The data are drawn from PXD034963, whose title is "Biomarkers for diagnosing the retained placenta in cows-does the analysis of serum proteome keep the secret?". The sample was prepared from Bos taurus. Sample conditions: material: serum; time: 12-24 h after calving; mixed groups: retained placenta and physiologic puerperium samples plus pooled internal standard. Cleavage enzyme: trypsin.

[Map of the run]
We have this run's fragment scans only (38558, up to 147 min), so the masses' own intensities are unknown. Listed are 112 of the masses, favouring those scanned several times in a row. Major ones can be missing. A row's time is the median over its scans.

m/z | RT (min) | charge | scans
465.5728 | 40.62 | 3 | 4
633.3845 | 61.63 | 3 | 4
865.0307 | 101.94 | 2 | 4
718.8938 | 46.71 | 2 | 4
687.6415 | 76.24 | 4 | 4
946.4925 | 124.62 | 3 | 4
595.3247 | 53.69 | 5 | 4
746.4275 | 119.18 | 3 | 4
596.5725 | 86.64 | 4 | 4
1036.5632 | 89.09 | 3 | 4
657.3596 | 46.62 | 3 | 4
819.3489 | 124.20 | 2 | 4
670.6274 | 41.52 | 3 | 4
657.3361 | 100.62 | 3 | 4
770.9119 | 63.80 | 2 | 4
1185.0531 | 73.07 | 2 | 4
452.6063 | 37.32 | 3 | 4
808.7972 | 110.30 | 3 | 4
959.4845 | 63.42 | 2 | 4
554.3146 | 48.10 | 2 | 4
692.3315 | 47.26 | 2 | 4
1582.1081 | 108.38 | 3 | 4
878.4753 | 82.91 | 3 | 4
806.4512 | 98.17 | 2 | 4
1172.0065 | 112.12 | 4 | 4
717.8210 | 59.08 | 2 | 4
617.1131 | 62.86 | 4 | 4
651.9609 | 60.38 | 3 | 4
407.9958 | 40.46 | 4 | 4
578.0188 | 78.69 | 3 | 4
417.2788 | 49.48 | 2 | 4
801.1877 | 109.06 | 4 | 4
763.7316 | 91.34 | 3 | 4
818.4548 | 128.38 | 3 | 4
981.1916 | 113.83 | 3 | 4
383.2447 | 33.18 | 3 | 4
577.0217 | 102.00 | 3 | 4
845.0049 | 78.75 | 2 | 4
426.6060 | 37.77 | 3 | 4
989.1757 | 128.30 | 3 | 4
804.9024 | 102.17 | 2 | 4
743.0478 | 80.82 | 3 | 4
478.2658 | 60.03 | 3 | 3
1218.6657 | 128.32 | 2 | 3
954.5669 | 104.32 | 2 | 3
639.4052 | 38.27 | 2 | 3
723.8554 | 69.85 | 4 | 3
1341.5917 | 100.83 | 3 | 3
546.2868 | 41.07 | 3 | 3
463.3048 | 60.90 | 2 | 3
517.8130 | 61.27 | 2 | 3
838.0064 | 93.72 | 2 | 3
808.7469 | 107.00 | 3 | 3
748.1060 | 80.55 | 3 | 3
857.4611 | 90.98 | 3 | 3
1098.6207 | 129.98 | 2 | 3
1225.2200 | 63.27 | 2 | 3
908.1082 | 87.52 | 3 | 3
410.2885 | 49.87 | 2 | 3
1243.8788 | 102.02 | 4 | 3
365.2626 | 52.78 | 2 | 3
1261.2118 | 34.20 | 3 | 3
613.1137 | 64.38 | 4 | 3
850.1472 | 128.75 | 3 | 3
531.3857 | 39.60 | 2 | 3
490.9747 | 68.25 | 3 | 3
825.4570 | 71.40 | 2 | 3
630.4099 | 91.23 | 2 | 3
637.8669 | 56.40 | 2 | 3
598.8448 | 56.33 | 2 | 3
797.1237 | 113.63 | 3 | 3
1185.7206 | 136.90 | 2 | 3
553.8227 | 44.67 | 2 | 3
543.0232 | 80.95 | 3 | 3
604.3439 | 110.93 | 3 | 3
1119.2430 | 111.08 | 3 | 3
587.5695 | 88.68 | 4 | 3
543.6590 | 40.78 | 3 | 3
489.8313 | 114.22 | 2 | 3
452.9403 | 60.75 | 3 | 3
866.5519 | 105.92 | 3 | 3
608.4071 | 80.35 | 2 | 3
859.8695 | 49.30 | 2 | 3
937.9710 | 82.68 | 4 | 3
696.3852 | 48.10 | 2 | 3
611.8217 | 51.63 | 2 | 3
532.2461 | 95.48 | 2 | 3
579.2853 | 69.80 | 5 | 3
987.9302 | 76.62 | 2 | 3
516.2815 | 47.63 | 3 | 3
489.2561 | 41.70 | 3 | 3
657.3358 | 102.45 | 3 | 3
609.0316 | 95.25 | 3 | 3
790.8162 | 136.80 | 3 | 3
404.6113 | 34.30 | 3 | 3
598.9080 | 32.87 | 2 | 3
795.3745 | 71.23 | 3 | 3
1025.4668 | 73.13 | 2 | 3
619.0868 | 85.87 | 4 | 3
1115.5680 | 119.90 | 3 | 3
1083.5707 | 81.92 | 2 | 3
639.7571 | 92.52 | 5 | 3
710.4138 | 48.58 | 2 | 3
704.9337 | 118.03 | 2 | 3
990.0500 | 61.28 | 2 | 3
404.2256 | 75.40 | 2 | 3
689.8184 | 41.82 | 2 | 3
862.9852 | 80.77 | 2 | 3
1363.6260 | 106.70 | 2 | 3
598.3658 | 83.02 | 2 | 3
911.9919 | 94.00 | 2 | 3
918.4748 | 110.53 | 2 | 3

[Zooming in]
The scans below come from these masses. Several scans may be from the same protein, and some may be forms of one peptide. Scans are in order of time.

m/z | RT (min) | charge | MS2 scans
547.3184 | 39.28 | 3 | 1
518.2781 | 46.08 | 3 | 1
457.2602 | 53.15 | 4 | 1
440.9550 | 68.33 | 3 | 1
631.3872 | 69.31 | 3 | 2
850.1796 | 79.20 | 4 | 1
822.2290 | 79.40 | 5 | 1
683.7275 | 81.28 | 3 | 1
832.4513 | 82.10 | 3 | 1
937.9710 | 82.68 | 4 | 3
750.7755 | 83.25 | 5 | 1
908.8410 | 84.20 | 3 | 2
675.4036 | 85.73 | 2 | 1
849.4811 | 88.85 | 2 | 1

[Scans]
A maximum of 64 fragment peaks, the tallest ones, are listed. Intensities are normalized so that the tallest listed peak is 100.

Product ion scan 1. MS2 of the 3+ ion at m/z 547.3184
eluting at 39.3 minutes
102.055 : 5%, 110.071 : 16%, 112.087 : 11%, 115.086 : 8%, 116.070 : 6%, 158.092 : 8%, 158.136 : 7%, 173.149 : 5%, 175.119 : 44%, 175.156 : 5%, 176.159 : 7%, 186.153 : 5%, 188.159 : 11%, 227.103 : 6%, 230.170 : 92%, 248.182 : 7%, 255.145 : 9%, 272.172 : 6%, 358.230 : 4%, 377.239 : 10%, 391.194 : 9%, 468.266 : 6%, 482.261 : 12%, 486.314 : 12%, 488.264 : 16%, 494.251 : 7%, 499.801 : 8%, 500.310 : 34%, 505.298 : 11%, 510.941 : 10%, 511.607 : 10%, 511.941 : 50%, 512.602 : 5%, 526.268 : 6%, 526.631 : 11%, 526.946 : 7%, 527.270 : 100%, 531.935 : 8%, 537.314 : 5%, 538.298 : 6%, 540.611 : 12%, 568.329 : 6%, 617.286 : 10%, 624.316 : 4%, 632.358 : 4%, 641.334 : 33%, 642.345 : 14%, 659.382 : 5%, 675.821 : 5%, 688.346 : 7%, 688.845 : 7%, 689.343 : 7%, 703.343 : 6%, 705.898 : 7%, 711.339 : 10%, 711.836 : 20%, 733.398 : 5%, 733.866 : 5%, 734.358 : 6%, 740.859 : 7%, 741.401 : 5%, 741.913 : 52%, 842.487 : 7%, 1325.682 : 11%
Explained peaks:
| m/z | ion |
|---|---|
| 175.119 | y1+ |
| 272.172 | y2+ |
| 641.334 | y6+ |
| 499.801 | y7++ |
| 568.329 | y8++ |
| 632.358 | y9++ |
| 377.239 | b1+ |
| 505.298 | b2+ |
| 500.310 | b4++ |
| 158.092 | y1-NH3+ |
| 255.145 | y2-NH3+ |
| 526.268 | y5-H2O+ |
| 110.071 | imm. H |
| 112.087 | imm. R-NH3 |
| 230.170 | tag ion |
Candidate: [TMT6plex]-FQHK[TMT6plex]PGQSPR
Probability: 99%

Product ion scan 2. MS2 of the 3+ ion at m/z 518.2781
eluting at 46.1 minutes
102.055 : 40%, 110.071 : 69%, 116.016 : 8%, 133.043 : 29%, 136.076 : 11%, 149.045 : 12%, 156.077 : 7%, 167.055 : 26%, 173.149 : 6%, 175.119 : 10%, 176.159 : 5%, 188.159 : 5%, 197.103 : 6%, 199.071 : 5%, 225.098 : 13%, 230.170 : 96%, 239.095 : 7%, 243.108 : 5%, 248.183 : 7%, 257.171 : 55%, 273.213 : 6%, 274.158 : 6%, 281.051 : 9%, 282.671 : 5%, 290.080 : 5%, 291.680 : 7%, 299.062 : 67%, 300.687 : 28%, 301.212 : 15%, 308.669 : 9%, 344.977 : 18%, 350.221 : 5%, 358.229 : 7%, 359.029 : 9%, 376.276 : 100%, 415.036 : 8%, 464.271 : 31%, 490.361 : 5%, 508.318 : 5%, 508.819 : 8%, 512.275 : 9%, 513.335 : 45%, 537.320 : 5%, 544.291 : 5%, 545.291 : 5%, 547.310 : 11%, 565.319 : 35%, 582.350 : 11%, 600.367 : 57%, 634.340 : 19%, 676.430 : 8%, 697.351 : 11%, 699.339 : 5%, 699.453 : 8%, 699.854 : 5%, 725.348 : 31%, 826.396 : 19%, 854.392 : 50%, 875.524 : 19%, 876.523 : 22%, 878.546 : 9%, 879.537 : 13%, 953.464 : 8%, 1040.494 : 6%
Explained peaks:
| m/z | ion |
|---|---|
| 376.276 | y1+ |
| 513.335 | y2+ |
| 257.171 | y2++ |
| 600.367 | y3+ |
| 300.687 | y3++ |
| 350.221 | y4++ |
| 464.271 | b2+ |
| 565.319 | b3+ |
| 725.348 | b4+ |
| 854.392 | b5+ |
| 953.464 | b6+ |
| 1040.494 | b7+ |
| 291.680 | y3-H2O++ |
| 547.310 | b3-H2O+ |
| 273.213 | a1+ |
| 537.320 | a3+ |
| 697.351 | a4+ |
| 826.396 | a5+ |
| 512.275 | p-H2O+++ |
| 197.103 | int SH-CO |
| 225.098 | int SH |
| 290.080 | int C[Carbamidomethyl]E |
| 102.055 | imm. E |
| 110.071 | imm. H |
| 133.043 | imm. C(cam) |
| 136.076 | imm. Y |
| 230.170 | tag ion |
Candidate: [TMT6plex]-AYTC[Carbamidomethyl]EVSHK[TMT6plex]
Probability: 99%

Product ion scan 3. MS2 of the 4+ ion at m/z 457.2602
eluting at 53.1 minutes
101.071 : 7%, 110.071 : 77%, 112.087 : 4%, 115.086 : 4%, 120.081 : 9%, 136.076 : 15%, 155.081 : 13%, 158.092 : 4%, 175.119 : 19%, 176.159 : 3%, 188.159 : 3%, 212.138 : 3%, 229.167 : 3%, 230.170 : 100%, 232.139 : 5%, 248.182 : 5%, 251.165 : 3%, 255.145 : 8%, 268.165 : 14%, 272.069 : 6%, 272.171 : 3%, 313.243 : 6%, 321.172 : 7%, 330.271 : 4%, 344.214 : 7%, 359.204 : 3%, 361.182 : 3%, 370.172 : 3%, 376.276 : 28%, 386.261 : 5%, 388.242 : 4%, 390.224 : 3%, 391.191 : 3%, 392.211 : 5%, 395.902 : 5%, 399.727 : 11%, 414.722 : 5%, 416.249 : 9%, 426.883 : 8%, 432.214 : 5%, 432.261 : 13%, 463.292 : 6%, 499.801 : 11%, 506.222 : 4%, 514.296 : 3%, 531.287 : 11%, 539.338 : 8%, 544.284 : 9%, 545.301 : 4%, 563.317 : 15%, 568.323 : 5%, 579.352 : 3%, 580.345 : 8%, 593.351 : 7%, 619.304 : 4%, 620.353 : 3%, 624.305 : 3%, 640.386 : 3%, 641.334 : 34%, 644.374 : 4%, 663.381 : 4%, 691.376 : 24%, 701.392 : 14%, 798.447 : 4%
Relative to scan 1, the neutral mass is about 186.08 Da heavier. Recurring here: that scan's y1+, y2+, y6+, y7++ and y8++. Shifted by that mass, divided by the ion's charge: that scan's b1+ to 563.317 (b2+ here), b2+ to 691.376 (b3+ here), b4++ to 593.351 (b5++ here).
Explained peaks:
| m/z | ion |
|---|---|
| 175.119 | y1+ |
| 272.171 | y2+ |
| 359.204 | y3+ |
| 544.284 | y5+ |
| 641.334 | y6+ |
| 321.172 | y6++ |
| 499.801 | y7++ |
| 568.323 | y8++ |
| 416.249 | b1+ |
| 563.317 | b2+ |
| 691.376 | b3+ |
| 414.722 | b4++ |
| 593.351 | b5++ |
| 395.902 | b5+++ |
| 158.092 | y1-NH3+ |
| 255.145 | y2-NH3+ |
| 624.305 | y6-NH3+ |
| 545.301 | b2-H2O+ |
| 663.381 | a3+ |
| 155.081 | int PG |
| 370.172 | int PGQS |
| 101.071 | imm. Q |
| 110.071 | imm. H |
| 112.087 | imm. R-NH3 |
| 120.081 | imm. F |
| 230.170 | tag ion |
Candidate: [TMT6plex]-WFQHK[TMT6plex]PGQSPR
Probability: 99%

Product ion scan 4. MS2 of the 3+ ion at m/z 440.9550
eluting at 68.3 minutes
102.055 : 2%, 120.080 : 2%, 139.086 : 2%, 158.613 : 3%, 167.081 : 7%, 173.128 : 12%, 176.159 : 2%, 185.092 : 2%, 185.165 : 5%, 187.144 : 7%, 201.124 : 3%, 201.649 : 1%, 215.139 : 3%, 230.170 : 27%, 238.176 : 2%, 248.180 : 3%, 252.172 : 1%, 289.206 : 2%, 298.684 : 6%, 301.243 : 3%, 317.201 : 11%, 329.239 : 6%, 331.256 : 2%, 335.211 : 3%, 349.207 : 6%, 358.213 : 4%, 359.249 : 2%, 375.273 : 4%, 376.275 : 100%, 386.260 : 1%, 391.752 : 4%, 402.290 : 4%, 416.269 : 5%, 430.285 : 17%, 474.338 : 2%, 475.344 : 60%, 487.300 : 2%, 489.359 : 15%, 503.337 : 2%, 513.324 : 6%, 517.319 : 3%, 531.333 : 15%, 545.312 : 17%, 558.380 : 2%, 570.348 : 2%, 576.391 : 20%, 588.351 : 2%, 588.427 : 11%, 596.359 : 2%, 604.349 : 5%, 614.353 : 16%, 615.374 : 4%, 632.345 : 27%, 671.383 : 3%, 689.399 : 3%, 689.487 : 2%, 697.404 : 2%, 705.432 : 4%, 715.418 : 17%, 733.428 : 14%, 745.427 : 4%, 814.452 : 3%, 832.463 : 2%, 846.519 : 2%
Explained peaks:
| m/z | ion |
|---|---|
| 376.275 | y1+ |
| 475.344 | y2+ |
| 238.176 | y2++ |
| 588.427 | y3+ |
| 317.201 | b1+ |
| 430.285 | b2+ |
| 531.333 | b3+ |
| 733.428 | b5+ |
| 846.519 | b6+ |
| 359.249 | y1-NH3+ |
| 513.324 | b3-H2O+ |
| 715.418 | b5-H2O+ |
| 289.206 | a1+ |
| 402.290 | a2+ |
| 503.337 | a3+ |
| 705.432 | a5+ |
| 187.144 | int LT-CO |
| 215.139 | int LT |
| 230.170 | tag ion |
Candidate: [TMT6plex]-SLTTTLVK[TMT6plex]
Probability: 99%

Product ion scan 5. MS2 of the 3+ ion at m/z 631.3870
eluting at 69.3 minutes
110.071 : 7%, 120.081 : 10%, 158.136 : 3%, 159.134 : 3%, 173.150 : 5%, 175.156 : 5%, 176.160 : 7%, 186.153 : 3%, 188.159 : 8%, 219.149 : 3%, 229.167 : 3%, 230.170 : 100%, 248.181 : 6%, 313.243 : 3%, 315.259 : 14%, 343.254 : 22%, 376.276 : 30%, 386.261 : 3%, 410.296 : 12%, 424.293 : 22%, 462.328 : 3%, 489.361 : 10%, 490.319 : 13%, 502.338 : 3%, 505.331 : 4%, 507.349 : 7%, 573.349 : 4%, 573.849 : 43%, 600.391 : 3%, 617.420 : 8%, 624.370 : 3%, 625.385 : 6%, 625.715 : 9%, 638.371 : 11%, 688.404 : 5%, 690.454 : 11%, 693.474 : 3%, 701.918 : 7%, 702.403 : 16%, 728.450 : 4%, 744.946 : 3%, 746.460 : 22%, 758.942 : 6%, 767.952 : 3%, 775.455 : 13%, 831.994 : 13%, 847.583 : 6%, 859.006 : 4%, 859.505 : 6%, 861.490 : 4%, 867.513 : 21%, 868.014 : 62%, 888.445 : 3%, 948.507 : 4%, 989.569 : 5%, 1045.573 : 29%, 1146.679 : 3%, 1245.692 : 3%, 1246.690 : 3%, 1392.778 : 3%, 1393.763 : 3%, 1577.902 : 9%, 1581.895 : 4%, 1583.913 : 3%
Explained peaks:
| m/z | ion |
|---|---|
| 376.276 | y1+ |
| 489.361 | y2+ |
| 617.420 | y3+ |
| 746.460 | y4+ |
| 861.490 | y5+ |
| 1045.573 | y7+ |
| 701.918 | y8++ |
| 775.455 | y9++ |
| 343.254 | b1+ |
| 490.319 | b2+ |
| 847.583 | b3+ |
| 424.293 | b3++ |
| 573.849 | b6++ |
| 638.371 | b7++ |
| 702.403 | b8++ |
| 758.942 | b9++ |
| 600.391 | y3-NH3+ |
| 728.450 | y4-H2O+ |
| 315.259 | a1+ |
| 462.328 | a2+ |
| 625.385 | p-H2O+++ |
| 625.715 | p-NH3+++ |
| 505.331 | int FK[TMT6plex] |
| 120.081 | imm. F |
| 230.170 | tag ion |
Candidate: [TMT6plex]-LFK[TMT6plex]PSDEQLK[TMT6plex]
Probability: 99%

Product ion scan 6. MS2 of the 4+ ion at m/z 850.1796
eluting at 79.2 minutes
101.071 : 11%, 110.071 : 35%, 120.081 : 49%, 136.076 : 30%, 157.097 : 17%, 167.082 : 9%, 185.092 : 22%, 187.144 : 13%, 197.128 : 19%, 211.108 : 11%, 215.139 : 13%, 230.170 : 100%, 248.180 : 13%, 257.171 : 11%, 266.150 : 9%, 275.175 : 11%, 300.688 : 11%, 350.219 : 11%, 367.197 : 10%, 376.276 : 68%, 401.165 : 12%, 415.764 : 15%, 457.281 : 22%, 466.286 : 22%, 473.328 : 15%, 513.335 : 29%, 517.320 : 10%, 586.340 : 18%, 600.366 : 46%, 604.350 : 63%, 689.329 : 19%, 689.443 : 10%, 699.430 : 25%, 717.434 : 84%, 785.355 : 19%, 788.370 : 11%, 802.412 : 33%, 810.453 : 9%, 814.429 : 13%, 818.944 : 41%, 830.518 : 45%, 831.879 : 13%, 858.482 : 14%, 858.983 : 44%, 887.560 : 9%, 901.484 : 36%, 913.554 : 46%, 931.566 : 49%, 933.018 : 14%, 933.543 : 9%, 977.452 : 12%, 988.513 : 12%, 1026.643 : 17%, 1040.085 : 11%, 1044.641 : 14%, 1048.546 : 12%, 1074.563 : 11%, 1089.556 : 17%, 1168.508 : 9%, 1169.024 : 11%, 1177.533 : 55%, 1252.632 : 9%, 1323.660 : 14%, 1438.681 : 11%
Against scan 2, the neutral mass is about 1844.88 Da heavier. Recurring here: that scan's y1+, y2+, y2++, y3+, y3++ and y4++.
Explained peaks:
| m/z | ion |
|---|---|
| 376.276 | y1+ |
| 513.335 | y2+ |
| 257.171 | y2++ |
| 600.366 | y3+ |
| 300.688 | y3++ |
| 699.430 | y4+ |
| 350.219 | y4++ |
| 988.513 | y6+ |
| 1089.556 | y7+ |
| 1252.632 | y8+ |
| 1323.660 | y9+ |
| 1438.681 | y10+ |
| 788.370 | y11++ |
| 977.452 | y14++ |
| 1177.533 | y18++ |
| 785.355 | y18+++ |
| 517.320 | b3+ |
| 604.350 | b4+ |
| 717.434 | b5+ |
| 830.518 | b6+ |
| 931.566 | b7+ |
| 1044.641 | b8+ |
| 1169.024 | y18-NH3++ |
| 586.340 | b4-H2O+ |
| 913.554 | b7-H2O+ |
| 1026.643 | b8-H2O+ |
| 689.443 | a5+ |
| 157.097 | int PS-CO |
| 167.082 | int PS-H2O |
| 185.092 | int PS |
| 187.144 | int LT-CO |
| 197.128 | int LT-H2O |
| 215.139 | int LT |
| 401.165 | int PSSE |
| 101.071 | imm. Q |
| 110.071 | imm. H |
| 136.076 | imm. Y |
| 230.170 | tag ion |
Candidate: [TMT6plex]-SLSSILTLPSSEYQSHDAYTC[Carbamidomethyl]EVSHK[TMT6plex]
Probability: 99%

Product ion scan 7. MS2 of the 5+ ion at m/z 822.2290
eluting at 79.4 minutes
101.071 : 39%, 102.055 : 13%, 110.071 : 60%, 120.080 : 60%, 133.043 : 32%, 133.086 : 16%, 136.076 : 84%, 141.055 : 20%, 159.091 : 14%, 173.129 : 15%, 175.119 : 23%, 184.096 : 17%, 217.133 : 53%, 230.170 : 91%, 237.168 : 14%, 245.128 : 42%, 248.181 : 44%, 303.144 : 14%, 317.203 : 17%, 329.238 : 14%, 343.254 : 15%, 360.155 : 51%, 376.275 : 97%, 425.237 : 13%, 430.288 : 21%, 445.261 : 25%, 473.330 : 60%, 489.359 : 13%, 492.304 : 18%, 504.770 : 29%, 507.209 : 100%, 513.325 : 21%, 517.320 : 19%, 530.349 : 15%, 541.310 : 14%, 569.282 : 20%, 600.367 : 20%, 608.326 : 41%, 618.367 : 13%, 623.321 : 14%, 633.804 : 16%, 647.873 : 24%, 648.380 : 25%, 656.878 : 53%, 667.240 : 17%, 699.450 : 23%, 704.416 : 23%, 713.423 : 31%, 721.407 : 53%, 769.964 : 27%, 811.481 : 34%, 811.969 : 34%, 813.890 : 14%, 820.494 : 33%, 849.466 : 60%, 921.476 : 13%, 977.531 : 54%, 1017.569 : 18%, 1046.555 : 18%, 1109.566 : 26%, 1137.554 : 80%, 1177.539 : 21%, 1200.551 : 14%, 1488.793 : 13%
Explained peaks:
| m/z | ion |
|---|---|
| 376.275 | y1+ |
| 600.367 | y3+ |
| 1177.539 | y18++ |
| 656.878 | b8++ |
| 713.423 | b9++ |
| 769.964 | b10++ |
| 820.494 | b11++ |
| 647.873 | b8-H2O++ |
| 704.416 | b9-H2O++ |
| 811.481 | b11-H2O++ |
| 811.969 | b11-NH3++ |
| 101.071 | imm. Q |
| 102.055 | imm. E |
| 110.071 | imm. H |
| 133.043 | imm. C(cam) |
| 136.076 | imm. Y |
| 230.170 | tag ion |
| 648.380 | b8-H2O++ isotope |
Candidate: [TMT6plex]-K[TMT6plex]STYSLSSILTLPSSEYQSHDAYTC[Carbamidomethyl]EVSHK[TMT6plex] as its M+1 isotope
Probability: 90%

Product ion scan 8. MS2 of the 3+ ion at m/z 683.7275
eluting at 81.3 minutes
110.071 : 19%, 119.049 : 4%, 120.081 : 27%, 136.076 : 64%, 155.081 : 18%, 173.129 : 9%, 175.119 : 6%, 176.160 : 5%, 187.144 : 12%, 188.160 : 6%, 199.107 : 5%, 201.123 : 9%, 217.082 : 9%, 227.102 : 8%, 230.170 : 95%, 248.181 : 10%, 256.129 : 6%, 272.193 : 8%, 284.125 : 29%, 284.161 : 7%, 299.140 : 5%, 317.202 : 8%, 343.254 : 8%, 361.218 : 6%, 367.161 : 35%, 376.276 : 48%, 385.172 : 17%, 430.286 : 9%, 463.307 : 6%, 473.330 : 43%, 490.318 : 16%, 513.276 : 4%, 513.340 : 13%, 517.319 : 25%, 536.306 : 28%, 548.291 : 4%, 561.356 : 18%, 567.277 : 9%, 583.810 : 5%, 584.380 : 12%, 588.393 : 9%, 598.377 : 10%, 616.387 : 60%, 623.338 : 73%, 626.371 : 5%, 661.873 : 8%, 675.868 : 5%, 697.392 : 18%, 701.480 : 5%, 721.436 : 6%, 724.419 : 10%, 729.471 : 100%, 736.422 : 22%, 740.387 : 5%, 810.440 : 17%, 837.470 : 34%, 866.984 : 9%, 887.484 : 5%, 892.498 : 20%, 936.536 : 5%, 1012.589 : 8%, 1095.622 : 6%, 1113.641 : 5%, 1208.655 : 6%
Explained peaks:
| m/z | ion |
|---|---|
| 376.276 | y1+ |
| 536.306 | y2+ |
| 623.338 | y3+ |
| 736.422 | y4+ |
| 837.470 | y5+ |
| 936.536 | y6+ |
| 810.440 | y13++ |
| 866.984 | y14++ |
| 317.202 | b1+ |
| 430.286 | b2+ |
| 517.319 | b3+ |
| 616.387 | b4+ |
| 729.471 | b5+ |
| 1012.589 | b8+ |
| 1113.641 | b9+ |
| 598.377 | b4-H2O+ |
| 1095.622 | b9-H2O+ |
| 588.393 | a4+ |
| 701.480 | a5+ |
| 155.081 | int PG |
| 173.129 | int LS-CO |
| 201.123 | int LS |
| 284.125 | int PGE |
| 385.172 | int PGET |
| 230.170 | tag ion |
Candidate: [TMT6plex]-SLSVIPGETVTISC[Carbamidomethyl]K[TMT6plex]
Probability: 99%

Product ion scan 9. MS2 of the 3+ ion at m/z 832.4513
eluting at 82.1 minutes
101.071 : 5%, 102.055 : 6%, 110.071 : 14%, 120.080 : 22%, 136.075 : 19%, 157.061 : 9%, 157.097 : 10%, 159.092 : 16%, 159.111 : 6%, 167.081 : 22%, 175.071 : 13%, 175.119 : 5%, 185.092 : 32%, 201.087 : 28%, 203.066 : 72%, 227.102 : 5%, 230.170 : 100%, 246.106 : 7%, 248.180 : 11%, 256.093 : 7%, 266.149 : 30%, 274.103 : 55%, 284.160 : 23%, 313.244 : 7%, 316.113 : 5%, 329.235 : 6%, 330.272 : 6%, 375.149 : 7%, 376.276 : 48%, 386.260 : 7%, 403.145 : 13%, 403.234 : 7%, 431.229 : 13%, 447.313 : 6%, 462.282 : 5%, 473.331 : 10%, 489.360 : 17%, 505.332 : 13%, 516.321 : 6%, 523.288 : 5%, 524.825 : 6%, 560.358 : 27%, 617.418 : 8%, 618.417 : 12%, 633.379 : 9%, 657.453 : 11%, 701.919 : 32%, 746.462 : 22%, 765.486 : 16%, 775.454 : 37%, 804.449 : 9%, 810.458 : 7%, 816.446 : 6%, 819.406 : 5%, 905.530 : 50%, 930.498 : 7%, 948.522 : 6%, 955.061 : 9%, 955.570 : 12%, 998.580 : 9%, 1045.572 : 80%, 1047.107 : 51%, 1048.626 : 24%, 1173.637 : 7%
Relative to scan 5, this peptide measures about 603.19 Da heavier. Shared peaks include scan 5's y1+, y2+, y3+, y4+, y7+, y8++ and y9++.
Explained peaks:
| m/z | ion |
|---|---|
| 376.276 | y1+ |
| 489.360 | y2+ |
| 617.418 | y3+ |
| 746.462 | y4+ |
| 948.522 | y6+ |
| 1045.572 | y7+ |
| 523.288 | y7++ |
| 701.919 | y8++ |
| 775.454 | y9++ |
| 905.530 | y11++ |
| 955.061 | y12++ |
| 998.580 | y13++ |
| 1047.107 | y14++ |
| 203.066 | b2+ |
| 274.103 | b3+ |
| 403.145 | b4+ |
| 256.093 | b3-H2O+ |
| 175.071 | a2+ |
| 246.106 | a3+ |
| 375.149 | a4+ |
| 157.097 | int PS-CO |
| 167.081 | int PS-H2O |
| 185.092 | int PS |
| 201.087 | int AE |
| 227.102 | int EP |
| 266.149 | int PSV-H2O |
| 284.160 | int PSV |
| 316.113 | int DAE |
| 431.229 | int PSVF |
| 505.332 | int FK[TMT6plex] |
| 618.417 | int LFK[TMT6plex] |
| 765.486 | int FLFK[TMT6plex] |
| 101.071 | imm. Q |
| 102.055 | imm. E |
| 120.080 | imm. F |
| 230.170 | tag ion |
| 955.570 | y12++ isotope |
Candidate: SDAEPSVFLFK[TMT6plex]PSDEQLK[TMT6plex]
Probability: 99%

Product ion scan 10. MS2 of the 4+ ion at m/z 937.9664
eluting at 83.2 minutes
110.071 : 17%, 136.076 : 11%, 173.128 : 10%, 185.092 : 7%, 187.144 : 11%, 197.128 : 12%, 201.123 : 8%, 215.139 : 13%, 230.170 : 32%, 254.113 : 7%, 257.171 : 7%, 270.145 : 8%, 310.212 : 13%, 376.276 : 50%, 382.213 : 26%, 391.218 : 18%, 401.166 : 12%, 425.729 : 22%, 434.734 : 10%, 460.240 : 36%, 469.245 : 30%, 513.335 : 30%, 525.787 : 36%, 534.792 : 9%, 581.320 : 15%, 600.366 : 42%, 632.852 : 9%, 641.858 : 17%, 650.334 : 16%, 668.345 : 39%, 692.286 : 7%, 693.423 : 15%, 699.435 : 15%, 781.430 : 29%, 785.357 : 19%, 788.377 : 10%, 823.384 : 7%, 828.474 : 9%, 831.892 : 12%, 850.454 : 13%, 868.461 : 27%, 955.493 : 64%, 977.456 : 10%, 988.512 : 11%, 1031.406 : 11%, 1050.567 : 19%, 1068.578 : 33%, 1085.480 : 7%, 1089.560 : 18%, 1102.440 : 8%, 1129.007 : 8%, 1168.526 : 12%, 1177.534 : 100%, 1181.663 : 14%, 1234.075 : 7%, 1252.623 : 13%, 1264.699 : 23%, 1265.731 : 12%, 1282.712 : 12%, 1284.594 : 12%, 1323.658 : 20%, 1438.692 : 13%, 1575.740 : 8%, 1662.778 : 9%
Compared with scan 6, this peptide measures about 351.15 Da heavier. The peaks in common include scan 6's y7+, y8+, y9+, y10+, y11++, y14++, y18++ and y18+++. Shifted by that mass: scan 6's b3+ to 868.461 (b6+ here), b4+ to 955.493 (b7+ here), b5+ to 1068.578 (b8+ here), b6+ to 1181.663 (b9+ here), b7+ to 1282.712 (b10+ here).
Explained peaks:
| m/z | ion |
|---|---|
| 376.276 | y1+ |
| 513.335 | y2+ |
| 257.171 | y2++ |
| 600.366 | y3+ |
| 699.435 | y4+ |
| 828.474 | y5+ |
| 988.512 | y6+ |
| 1089.560 | y7+ |
| 1252.623 | y8+ |
| 1323.658 | y9+ |
| 1438.692 | y10+ |
| 1575.740 | y11+ |
| 788.377 | y11++ |
| 1662.778 | y12+ |
| 831.892 | y12++ |
| 977.456 | y14++ |
| 1085.480 | y16++ |
| 1129.007 | y17++ |
| 1177.534 | y18++ |
| 785.357 | y18+++ |
| 1234.075 | y19++ |
| 1284.594 | y20++ |
| 581.320 | b3+ |
| 668.345 | b4+ |
| 781.430 | b5+ |
| 868.461 | b6+ |
| 955.493 | b7+ |
| 1068.578 | b8+ |
| 1181.663 | b9+ |
| 1282.712 | b10+ |
| 823.384 | y12-NH3++ |
| 1168.526 | y18-H2O++ |
| 650.334 | b4-H2O+ |
| 850.454 | b6-H2O+ |
| 1050.567 | b8-H2O+ |
| 1264.699 | b10-H2O+ |
| 173.128 | int SL-CO |
| 185.092 | int PS |
| 187.144 | int LT-CO |
| 197.128 | int LT-H2O |
| 201.123 | int SL |
| 215.139 | int LT |
| 401.166 | int PSSE |
| 692.286 | int PSSEYQ |
| 110.071 | imm. H |
| 136.076 | imm. Y |
| 230.170 | tag ion |
Candidate: [TMT6plex]-STYSLSSILTLPSSEYQSHDAYTC[Carbamidomethyl]EVSHK[TMT6plex]
Probability: 99%

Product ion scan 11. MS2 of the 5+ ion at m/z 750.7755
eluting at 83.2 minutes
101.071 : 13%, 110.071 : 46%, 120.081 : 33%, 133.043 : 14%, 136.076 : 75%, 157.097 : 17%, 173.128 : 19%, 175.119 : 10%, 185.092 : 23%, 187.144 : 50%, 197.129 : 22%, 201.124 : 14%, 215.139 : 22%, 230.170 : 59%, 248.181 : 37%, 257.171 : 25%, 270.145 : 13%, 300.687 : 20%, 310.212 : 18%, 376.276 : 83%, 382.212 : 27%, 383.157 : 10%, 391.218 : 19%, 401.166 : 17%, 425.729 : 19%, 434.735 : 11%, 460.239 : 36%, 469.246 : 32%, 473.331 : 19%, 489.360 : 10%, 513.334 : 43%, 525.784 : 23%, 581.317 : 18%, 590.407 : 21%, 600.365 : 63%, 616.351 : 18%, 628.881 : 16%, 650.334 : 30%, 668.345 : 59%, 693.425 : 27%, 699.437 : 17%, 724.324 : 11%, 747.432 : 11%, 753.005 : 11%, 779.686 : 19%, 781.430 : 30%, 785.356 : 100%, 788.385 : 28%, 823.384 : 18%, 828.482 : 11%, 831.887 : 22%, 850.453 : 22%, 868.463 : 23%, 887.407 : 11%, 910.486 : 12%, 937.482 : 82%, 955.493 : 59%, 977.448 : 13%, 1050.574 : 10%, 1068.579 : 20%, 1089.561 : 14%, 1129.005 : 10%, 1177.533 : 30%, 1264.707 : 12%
Explained peaks:
| m/z | ion |
|---|---|
| 376.276 | y1+ |
| 513.334 | y2+ |
| 257.171 | y2++ |
| 600.365 | y3+ |
| 300.687 | y3++ |
| 699.437 | y4+ |
| 828.482 | y5+ |
| 1089.561 | y7+ |
| 831.887 | y12++ |
| 977.448 | y14++ |
| 1129.005 | y17++ |
| 753.005 | y17+++ |
| 1177.533 | y18++ |
| 785.356 | y18+++ |
| 581.317 | b3+ |
| 668.345 | b4+ |
| 781.430 | b5+ |
| 868.463 | b6+ |
| 955.493 | b7+ |
| 1068.579 | b8+ |
| 823.384 | y12-NH3++ |
| 887.407 | y13-NH3++ |
| 650.334 | b4-H2O+ |
| 850.453 | b6-H2O+ |
| 937.482 | b7-H2O+ |
| 1050.574 | b8-H2O+ |
| 1264.707 | b10-H2O+ |
| 157.097 | int PS-CO |
| 173.128 | int SL-CO |
| 185.092 | int PS |
| 187.144 | int LT-CO |
| 197.129 | int LT-H2O |
| 201.124 | int SL |
| 215.139 | int LT |
| 401.166 | int PSSE |
| 101.071 | imm. Q |
| 110.071 | imm. H |
| 133.043 | imm. C(cam) |
| 136.076 | imm. Y |
| 230.170 | tag ion |
Candidate: [TMT6plex]-STYSLSSILTLPSSEYQSHDAYTC[Carbamidomethyl]EVSHK[TMT6plex] as its M+1 isotope
Probability: 99%

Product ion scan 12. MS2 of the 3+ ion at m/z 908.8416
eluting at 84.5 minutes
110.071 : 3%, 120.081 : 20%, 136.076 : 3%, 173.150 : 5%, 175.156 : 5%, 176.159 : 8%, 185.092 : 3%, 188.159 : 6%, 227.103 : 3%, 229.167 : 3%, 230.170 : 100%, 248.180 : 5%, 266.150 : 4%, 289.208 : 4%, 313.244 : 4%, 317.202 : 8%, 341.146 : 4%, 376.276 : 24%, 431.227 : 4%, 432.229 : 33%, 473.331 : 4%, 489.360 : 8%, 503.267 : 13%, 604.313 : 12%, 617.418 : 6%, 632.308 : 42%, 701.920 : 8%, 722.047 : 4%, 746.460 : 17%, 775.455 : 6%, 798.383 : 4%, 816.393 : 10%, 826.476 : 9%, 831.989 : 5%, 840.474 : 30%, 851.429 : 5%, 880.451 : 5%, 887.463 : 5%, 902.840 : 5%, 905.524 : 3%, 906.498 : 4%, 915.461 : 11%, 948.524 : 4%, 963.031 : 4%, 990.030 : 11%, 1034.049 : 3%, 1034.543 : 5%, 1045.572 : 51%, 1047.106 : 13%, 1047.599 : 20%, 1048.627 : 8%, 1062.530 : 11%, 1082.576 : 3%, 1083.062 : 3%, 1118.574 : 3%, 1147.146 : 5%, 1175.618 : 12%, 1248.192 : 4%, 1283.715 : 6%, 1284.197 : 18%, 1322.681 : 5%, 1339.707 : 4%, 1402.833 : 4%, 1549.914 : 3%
Compared with scan 9, the neutral mass is about 229.17 Da heavier. Shared peaks include that scan's y3+, y4+, y6+, y7+, y8++, y9++, y11++ and y14++. Shifted by that mass: that scan's b2+ to 432.229, b3+ to 503.267, b4+ to 632.308.
Explained peaks:
| m/z | ion |
|---|---|
| 376.276 | y1+ |
| 489.360 | y2+ |
| 617.418 | y3+ |
| 746.460 | y4+ |
| 948.524 | y6+ |
| 1045.572 | y7+ |
| 1402.833 | y8+ |
| 701.920 | y8++ |
| 775.455 | y9++ |
| 831.989 | y10++ |
| 905.524 | y11++ |
| 1047.106 | y14++ |
| 1147.146 | y16++ |
| 317.202 | b1+ |
| 432.229 | b2+ |
| 503.267 | b3+ |
| 632.308 | b4+ |
| 816.393 | b6+ |
| 915.461 | b7+ |
| 1062.530 | b8+ |
| 1175.618 | b9+ |
| 1322.681 | b10+ |
| 840.474 | b11++ |
| 990.030 | b14++ |
| 1118.574 | b16++ |
| 798.383 | b6-H2O+ |
| 289.208 | a1+ |
| 604.313 | a4+ |
| 887.463 | a7+ |
| 902.840 | p-H2O+++ |
| 185.092 | int PS |
| 227.103 | int EP |
| 431.227 | int PSVF |
| 120.081 | imm. F |
| 230.170 | tag ion |
| 1047.599 | y14++ isotope |
Candidate: [TMT6plex]-SDAEPSVFLFK[TMT6plex]PSDEQLK[TMT6plex]
Probability: 99%

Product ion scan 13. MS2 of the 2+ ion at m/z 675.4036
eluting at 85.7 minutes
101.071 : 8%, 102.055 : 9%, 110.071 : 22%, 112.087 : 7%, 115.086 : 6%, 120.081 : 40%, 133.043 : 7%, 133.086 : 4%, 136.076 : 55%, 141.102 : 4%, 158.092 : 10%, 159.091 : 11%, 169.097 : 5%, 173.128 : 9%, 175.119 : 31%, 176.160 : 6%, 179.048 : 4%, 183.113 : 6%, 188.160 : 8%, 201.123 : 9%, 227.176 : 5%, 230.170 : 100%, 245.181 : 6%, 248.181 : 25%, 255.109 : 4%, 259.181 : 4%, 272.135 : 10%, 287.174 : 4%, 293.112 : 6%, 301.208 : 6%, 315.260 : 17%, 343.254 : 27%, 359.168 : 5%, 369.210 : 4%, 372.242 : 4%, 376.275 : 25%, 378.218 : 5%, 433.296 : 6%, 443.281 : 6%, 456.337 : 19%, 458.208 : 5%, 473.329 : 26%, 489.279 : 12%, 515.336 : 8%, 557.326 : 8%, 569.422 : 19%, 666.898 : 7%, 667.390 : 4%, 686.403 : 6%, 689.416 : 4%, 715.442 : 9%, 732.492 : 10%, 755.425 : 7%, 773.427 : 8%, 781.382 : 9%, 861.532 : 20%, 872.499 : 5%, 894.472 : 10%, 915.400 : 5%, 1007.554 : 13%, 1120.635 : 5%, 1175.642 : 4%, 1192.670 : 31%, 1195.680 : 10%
Explained peaks:
| m/z | ion |
|---|---|
| 175.119 | y1+ |
| 489.279 | y4+ |
| 781.382 | y6+ |
| 894.472 | y7+ |
| 1007.554 | y8+ |
| 343.254 | b1+ |
| 456.337 | b2+ |
| 569.422 | b3+ |
| 732.492 | b4+ |
| 861.532 | b5+ |
| 158.092 | y1-NH3+ |
| 272.135 | y2-NH3+ |
| 359.168 | y3-NH3+ |
| 315.260 | a1+ |
| 666.898 | p-NH3++ |
| 112.087 | imm. R-NH3 |
| 136.076 | imm. Y |
| 230.170 | tag ion |
Candidate: [TMT6plex]-LLIYQ[Deamidated]ISNR
Probability: 99%

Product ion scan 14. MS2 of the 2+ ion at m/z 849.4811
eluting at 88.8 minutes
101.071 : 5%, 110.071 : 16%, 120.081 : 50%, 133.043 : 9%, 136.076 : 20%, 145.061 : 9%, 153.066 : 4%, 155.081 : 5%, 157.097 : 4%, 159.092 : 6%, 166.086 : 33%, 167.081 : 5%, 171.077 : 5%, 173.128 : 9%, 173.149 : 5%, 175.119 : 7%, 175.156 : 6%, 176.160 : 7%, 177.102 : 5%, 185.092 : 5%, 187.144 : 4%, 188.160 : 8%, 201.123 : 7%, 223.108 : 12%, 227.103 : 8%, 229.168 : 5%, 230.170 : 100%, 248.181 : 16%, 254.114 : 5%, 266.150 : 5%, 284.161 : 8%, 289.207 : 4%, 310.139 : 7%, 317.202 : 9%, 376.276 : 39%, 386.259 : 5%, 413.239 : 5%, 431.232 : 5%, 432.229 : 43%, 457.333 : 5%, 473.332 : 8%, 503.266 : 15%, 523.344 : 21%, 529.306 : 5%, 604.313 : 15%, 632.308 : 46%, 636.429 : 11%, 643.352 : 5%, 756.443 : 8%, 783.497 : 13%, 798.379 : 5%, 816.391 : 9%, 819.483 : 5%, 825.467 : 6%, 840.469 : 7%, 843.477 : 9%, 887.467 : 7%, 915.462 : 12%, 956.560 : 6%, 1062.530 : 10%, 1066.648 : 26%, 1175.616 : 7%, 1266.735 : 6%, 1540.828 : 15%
Relative to scan 12, this peptide measures about 1026.56 Da lighter. Shared peaks include that scan's b2+, b3+, b4+, b6+, b7+, b8+, b9+ and y1+.
Explained peaks:
| m/z | ion |
|---|---|
| 376.276 | y1+ |
| 523.344 | y2+ |
| 636.429 | y3+ |
| 783.497 | y4+ |
| 1066.648 | y7+ |
| 1266.735 | y9+ |
| 317.202 | b1+ |
| 432.229 | b2+ |
| 503.266 | b3+ |
| 632.308 | b4+ |
| 816.391 | b6+ |
| 915.462 | b7+ |
| 1062.530 | b8+ |
| 1175.616 | b9+ |
| 798.379 | b6-H2O+ |
| 289.207 | a1+ |
| 604.313 | a4+ |
| 887.467 | a7+ |
| 840.469 | p-H2O++ |
| 157.097 | int PS-CO |
| 167.081 | int PS-H2O |
| 185.092 | int PS |
| 227.103 | int EP |
| 266.150 | int PSV-H2O |
| 284.161 | int PSV |
| 431.232 | int PSVF |
| 120.081 | imm. F |
| 230.170 | tag ion |
Candidate: [TMT6plex]-SDAEPSVFLFK[TMT6plex]
Probability: 99%

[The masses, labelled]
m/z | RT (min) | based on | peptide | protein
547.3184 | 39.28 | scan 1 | [TMT6plex]-FQHK[TMT6plex]PGQSPR | IGK
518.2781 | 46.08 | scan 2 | [TMT6plex]-AYTC[Carbamidomethyl]EVSHK[TMT6plex] | IGK
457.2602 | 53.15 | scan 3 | [TMT6plex]-WFQHK[TMT6plex]PGQSPR | IGK
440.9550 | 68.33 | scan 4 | [TMT6plex]-SLTTTLVK[TMT6plex] | IGK
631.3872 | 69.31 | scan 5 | [TMT6plex]-LFK[TMT6plex]PSDEQLK[TMT6plex] | IGK
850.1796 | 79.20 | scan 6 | [TMT6plex]-SLSSILTLPSSEYQSHDAYTC[Carbamidomethyl]EVSHK[TMT6plex] | IGK
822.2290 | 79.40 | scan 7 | [TMT6plex]-K[TMT6plex]STYSLSSILTLPSSEYQSHDAYTC[Carbamidomethyl]EVSHK[TMT6plex] as its M+1 isotope | IGK
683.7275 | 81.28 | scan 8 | [TMT6plex]-SLSVIPGETVTISC[Carbamidomethyl]K[TMT6plex] | IGK
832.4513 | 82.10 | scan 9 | SDAEPSVFLFK[TMT6plex]PSDEQLK[TMT6plex] | IGK
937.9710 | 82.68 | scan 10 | [TMT6plex]-STYSLSSILTLPSSEYQSHDAYTC[Carbamidomethyl]EVSHK[TMT6plex] | IGK
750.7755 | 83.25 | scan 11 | [TMT6plex]-STYSLSSILTLPSSEYQSHDAYTC[Carbamidomethyl]EVSHK[TMT6plex] as its M+1 isotope | IGK
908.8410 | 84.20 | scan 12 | [TMT6plex]-SDAEPSVFLFK[TMT6plex]PSDEQLK[TMT6plex] | IGK
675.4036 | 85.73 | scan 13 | [TMT6plex]-LLIYQ[Deamidated]ISNR | a variant or close relative of IGK
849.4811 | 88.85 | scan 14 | [TMT6plex]-SDAEPSVFLFK[TMT6plex] | IGK

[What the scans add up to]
- Scans 1, 2, 3, 4, 5, 6, 7, 8, 9, 10, 11, 12, 13 and 14: 12 peptides of IGK protein (IGK, Q05B55) or of its close relatives.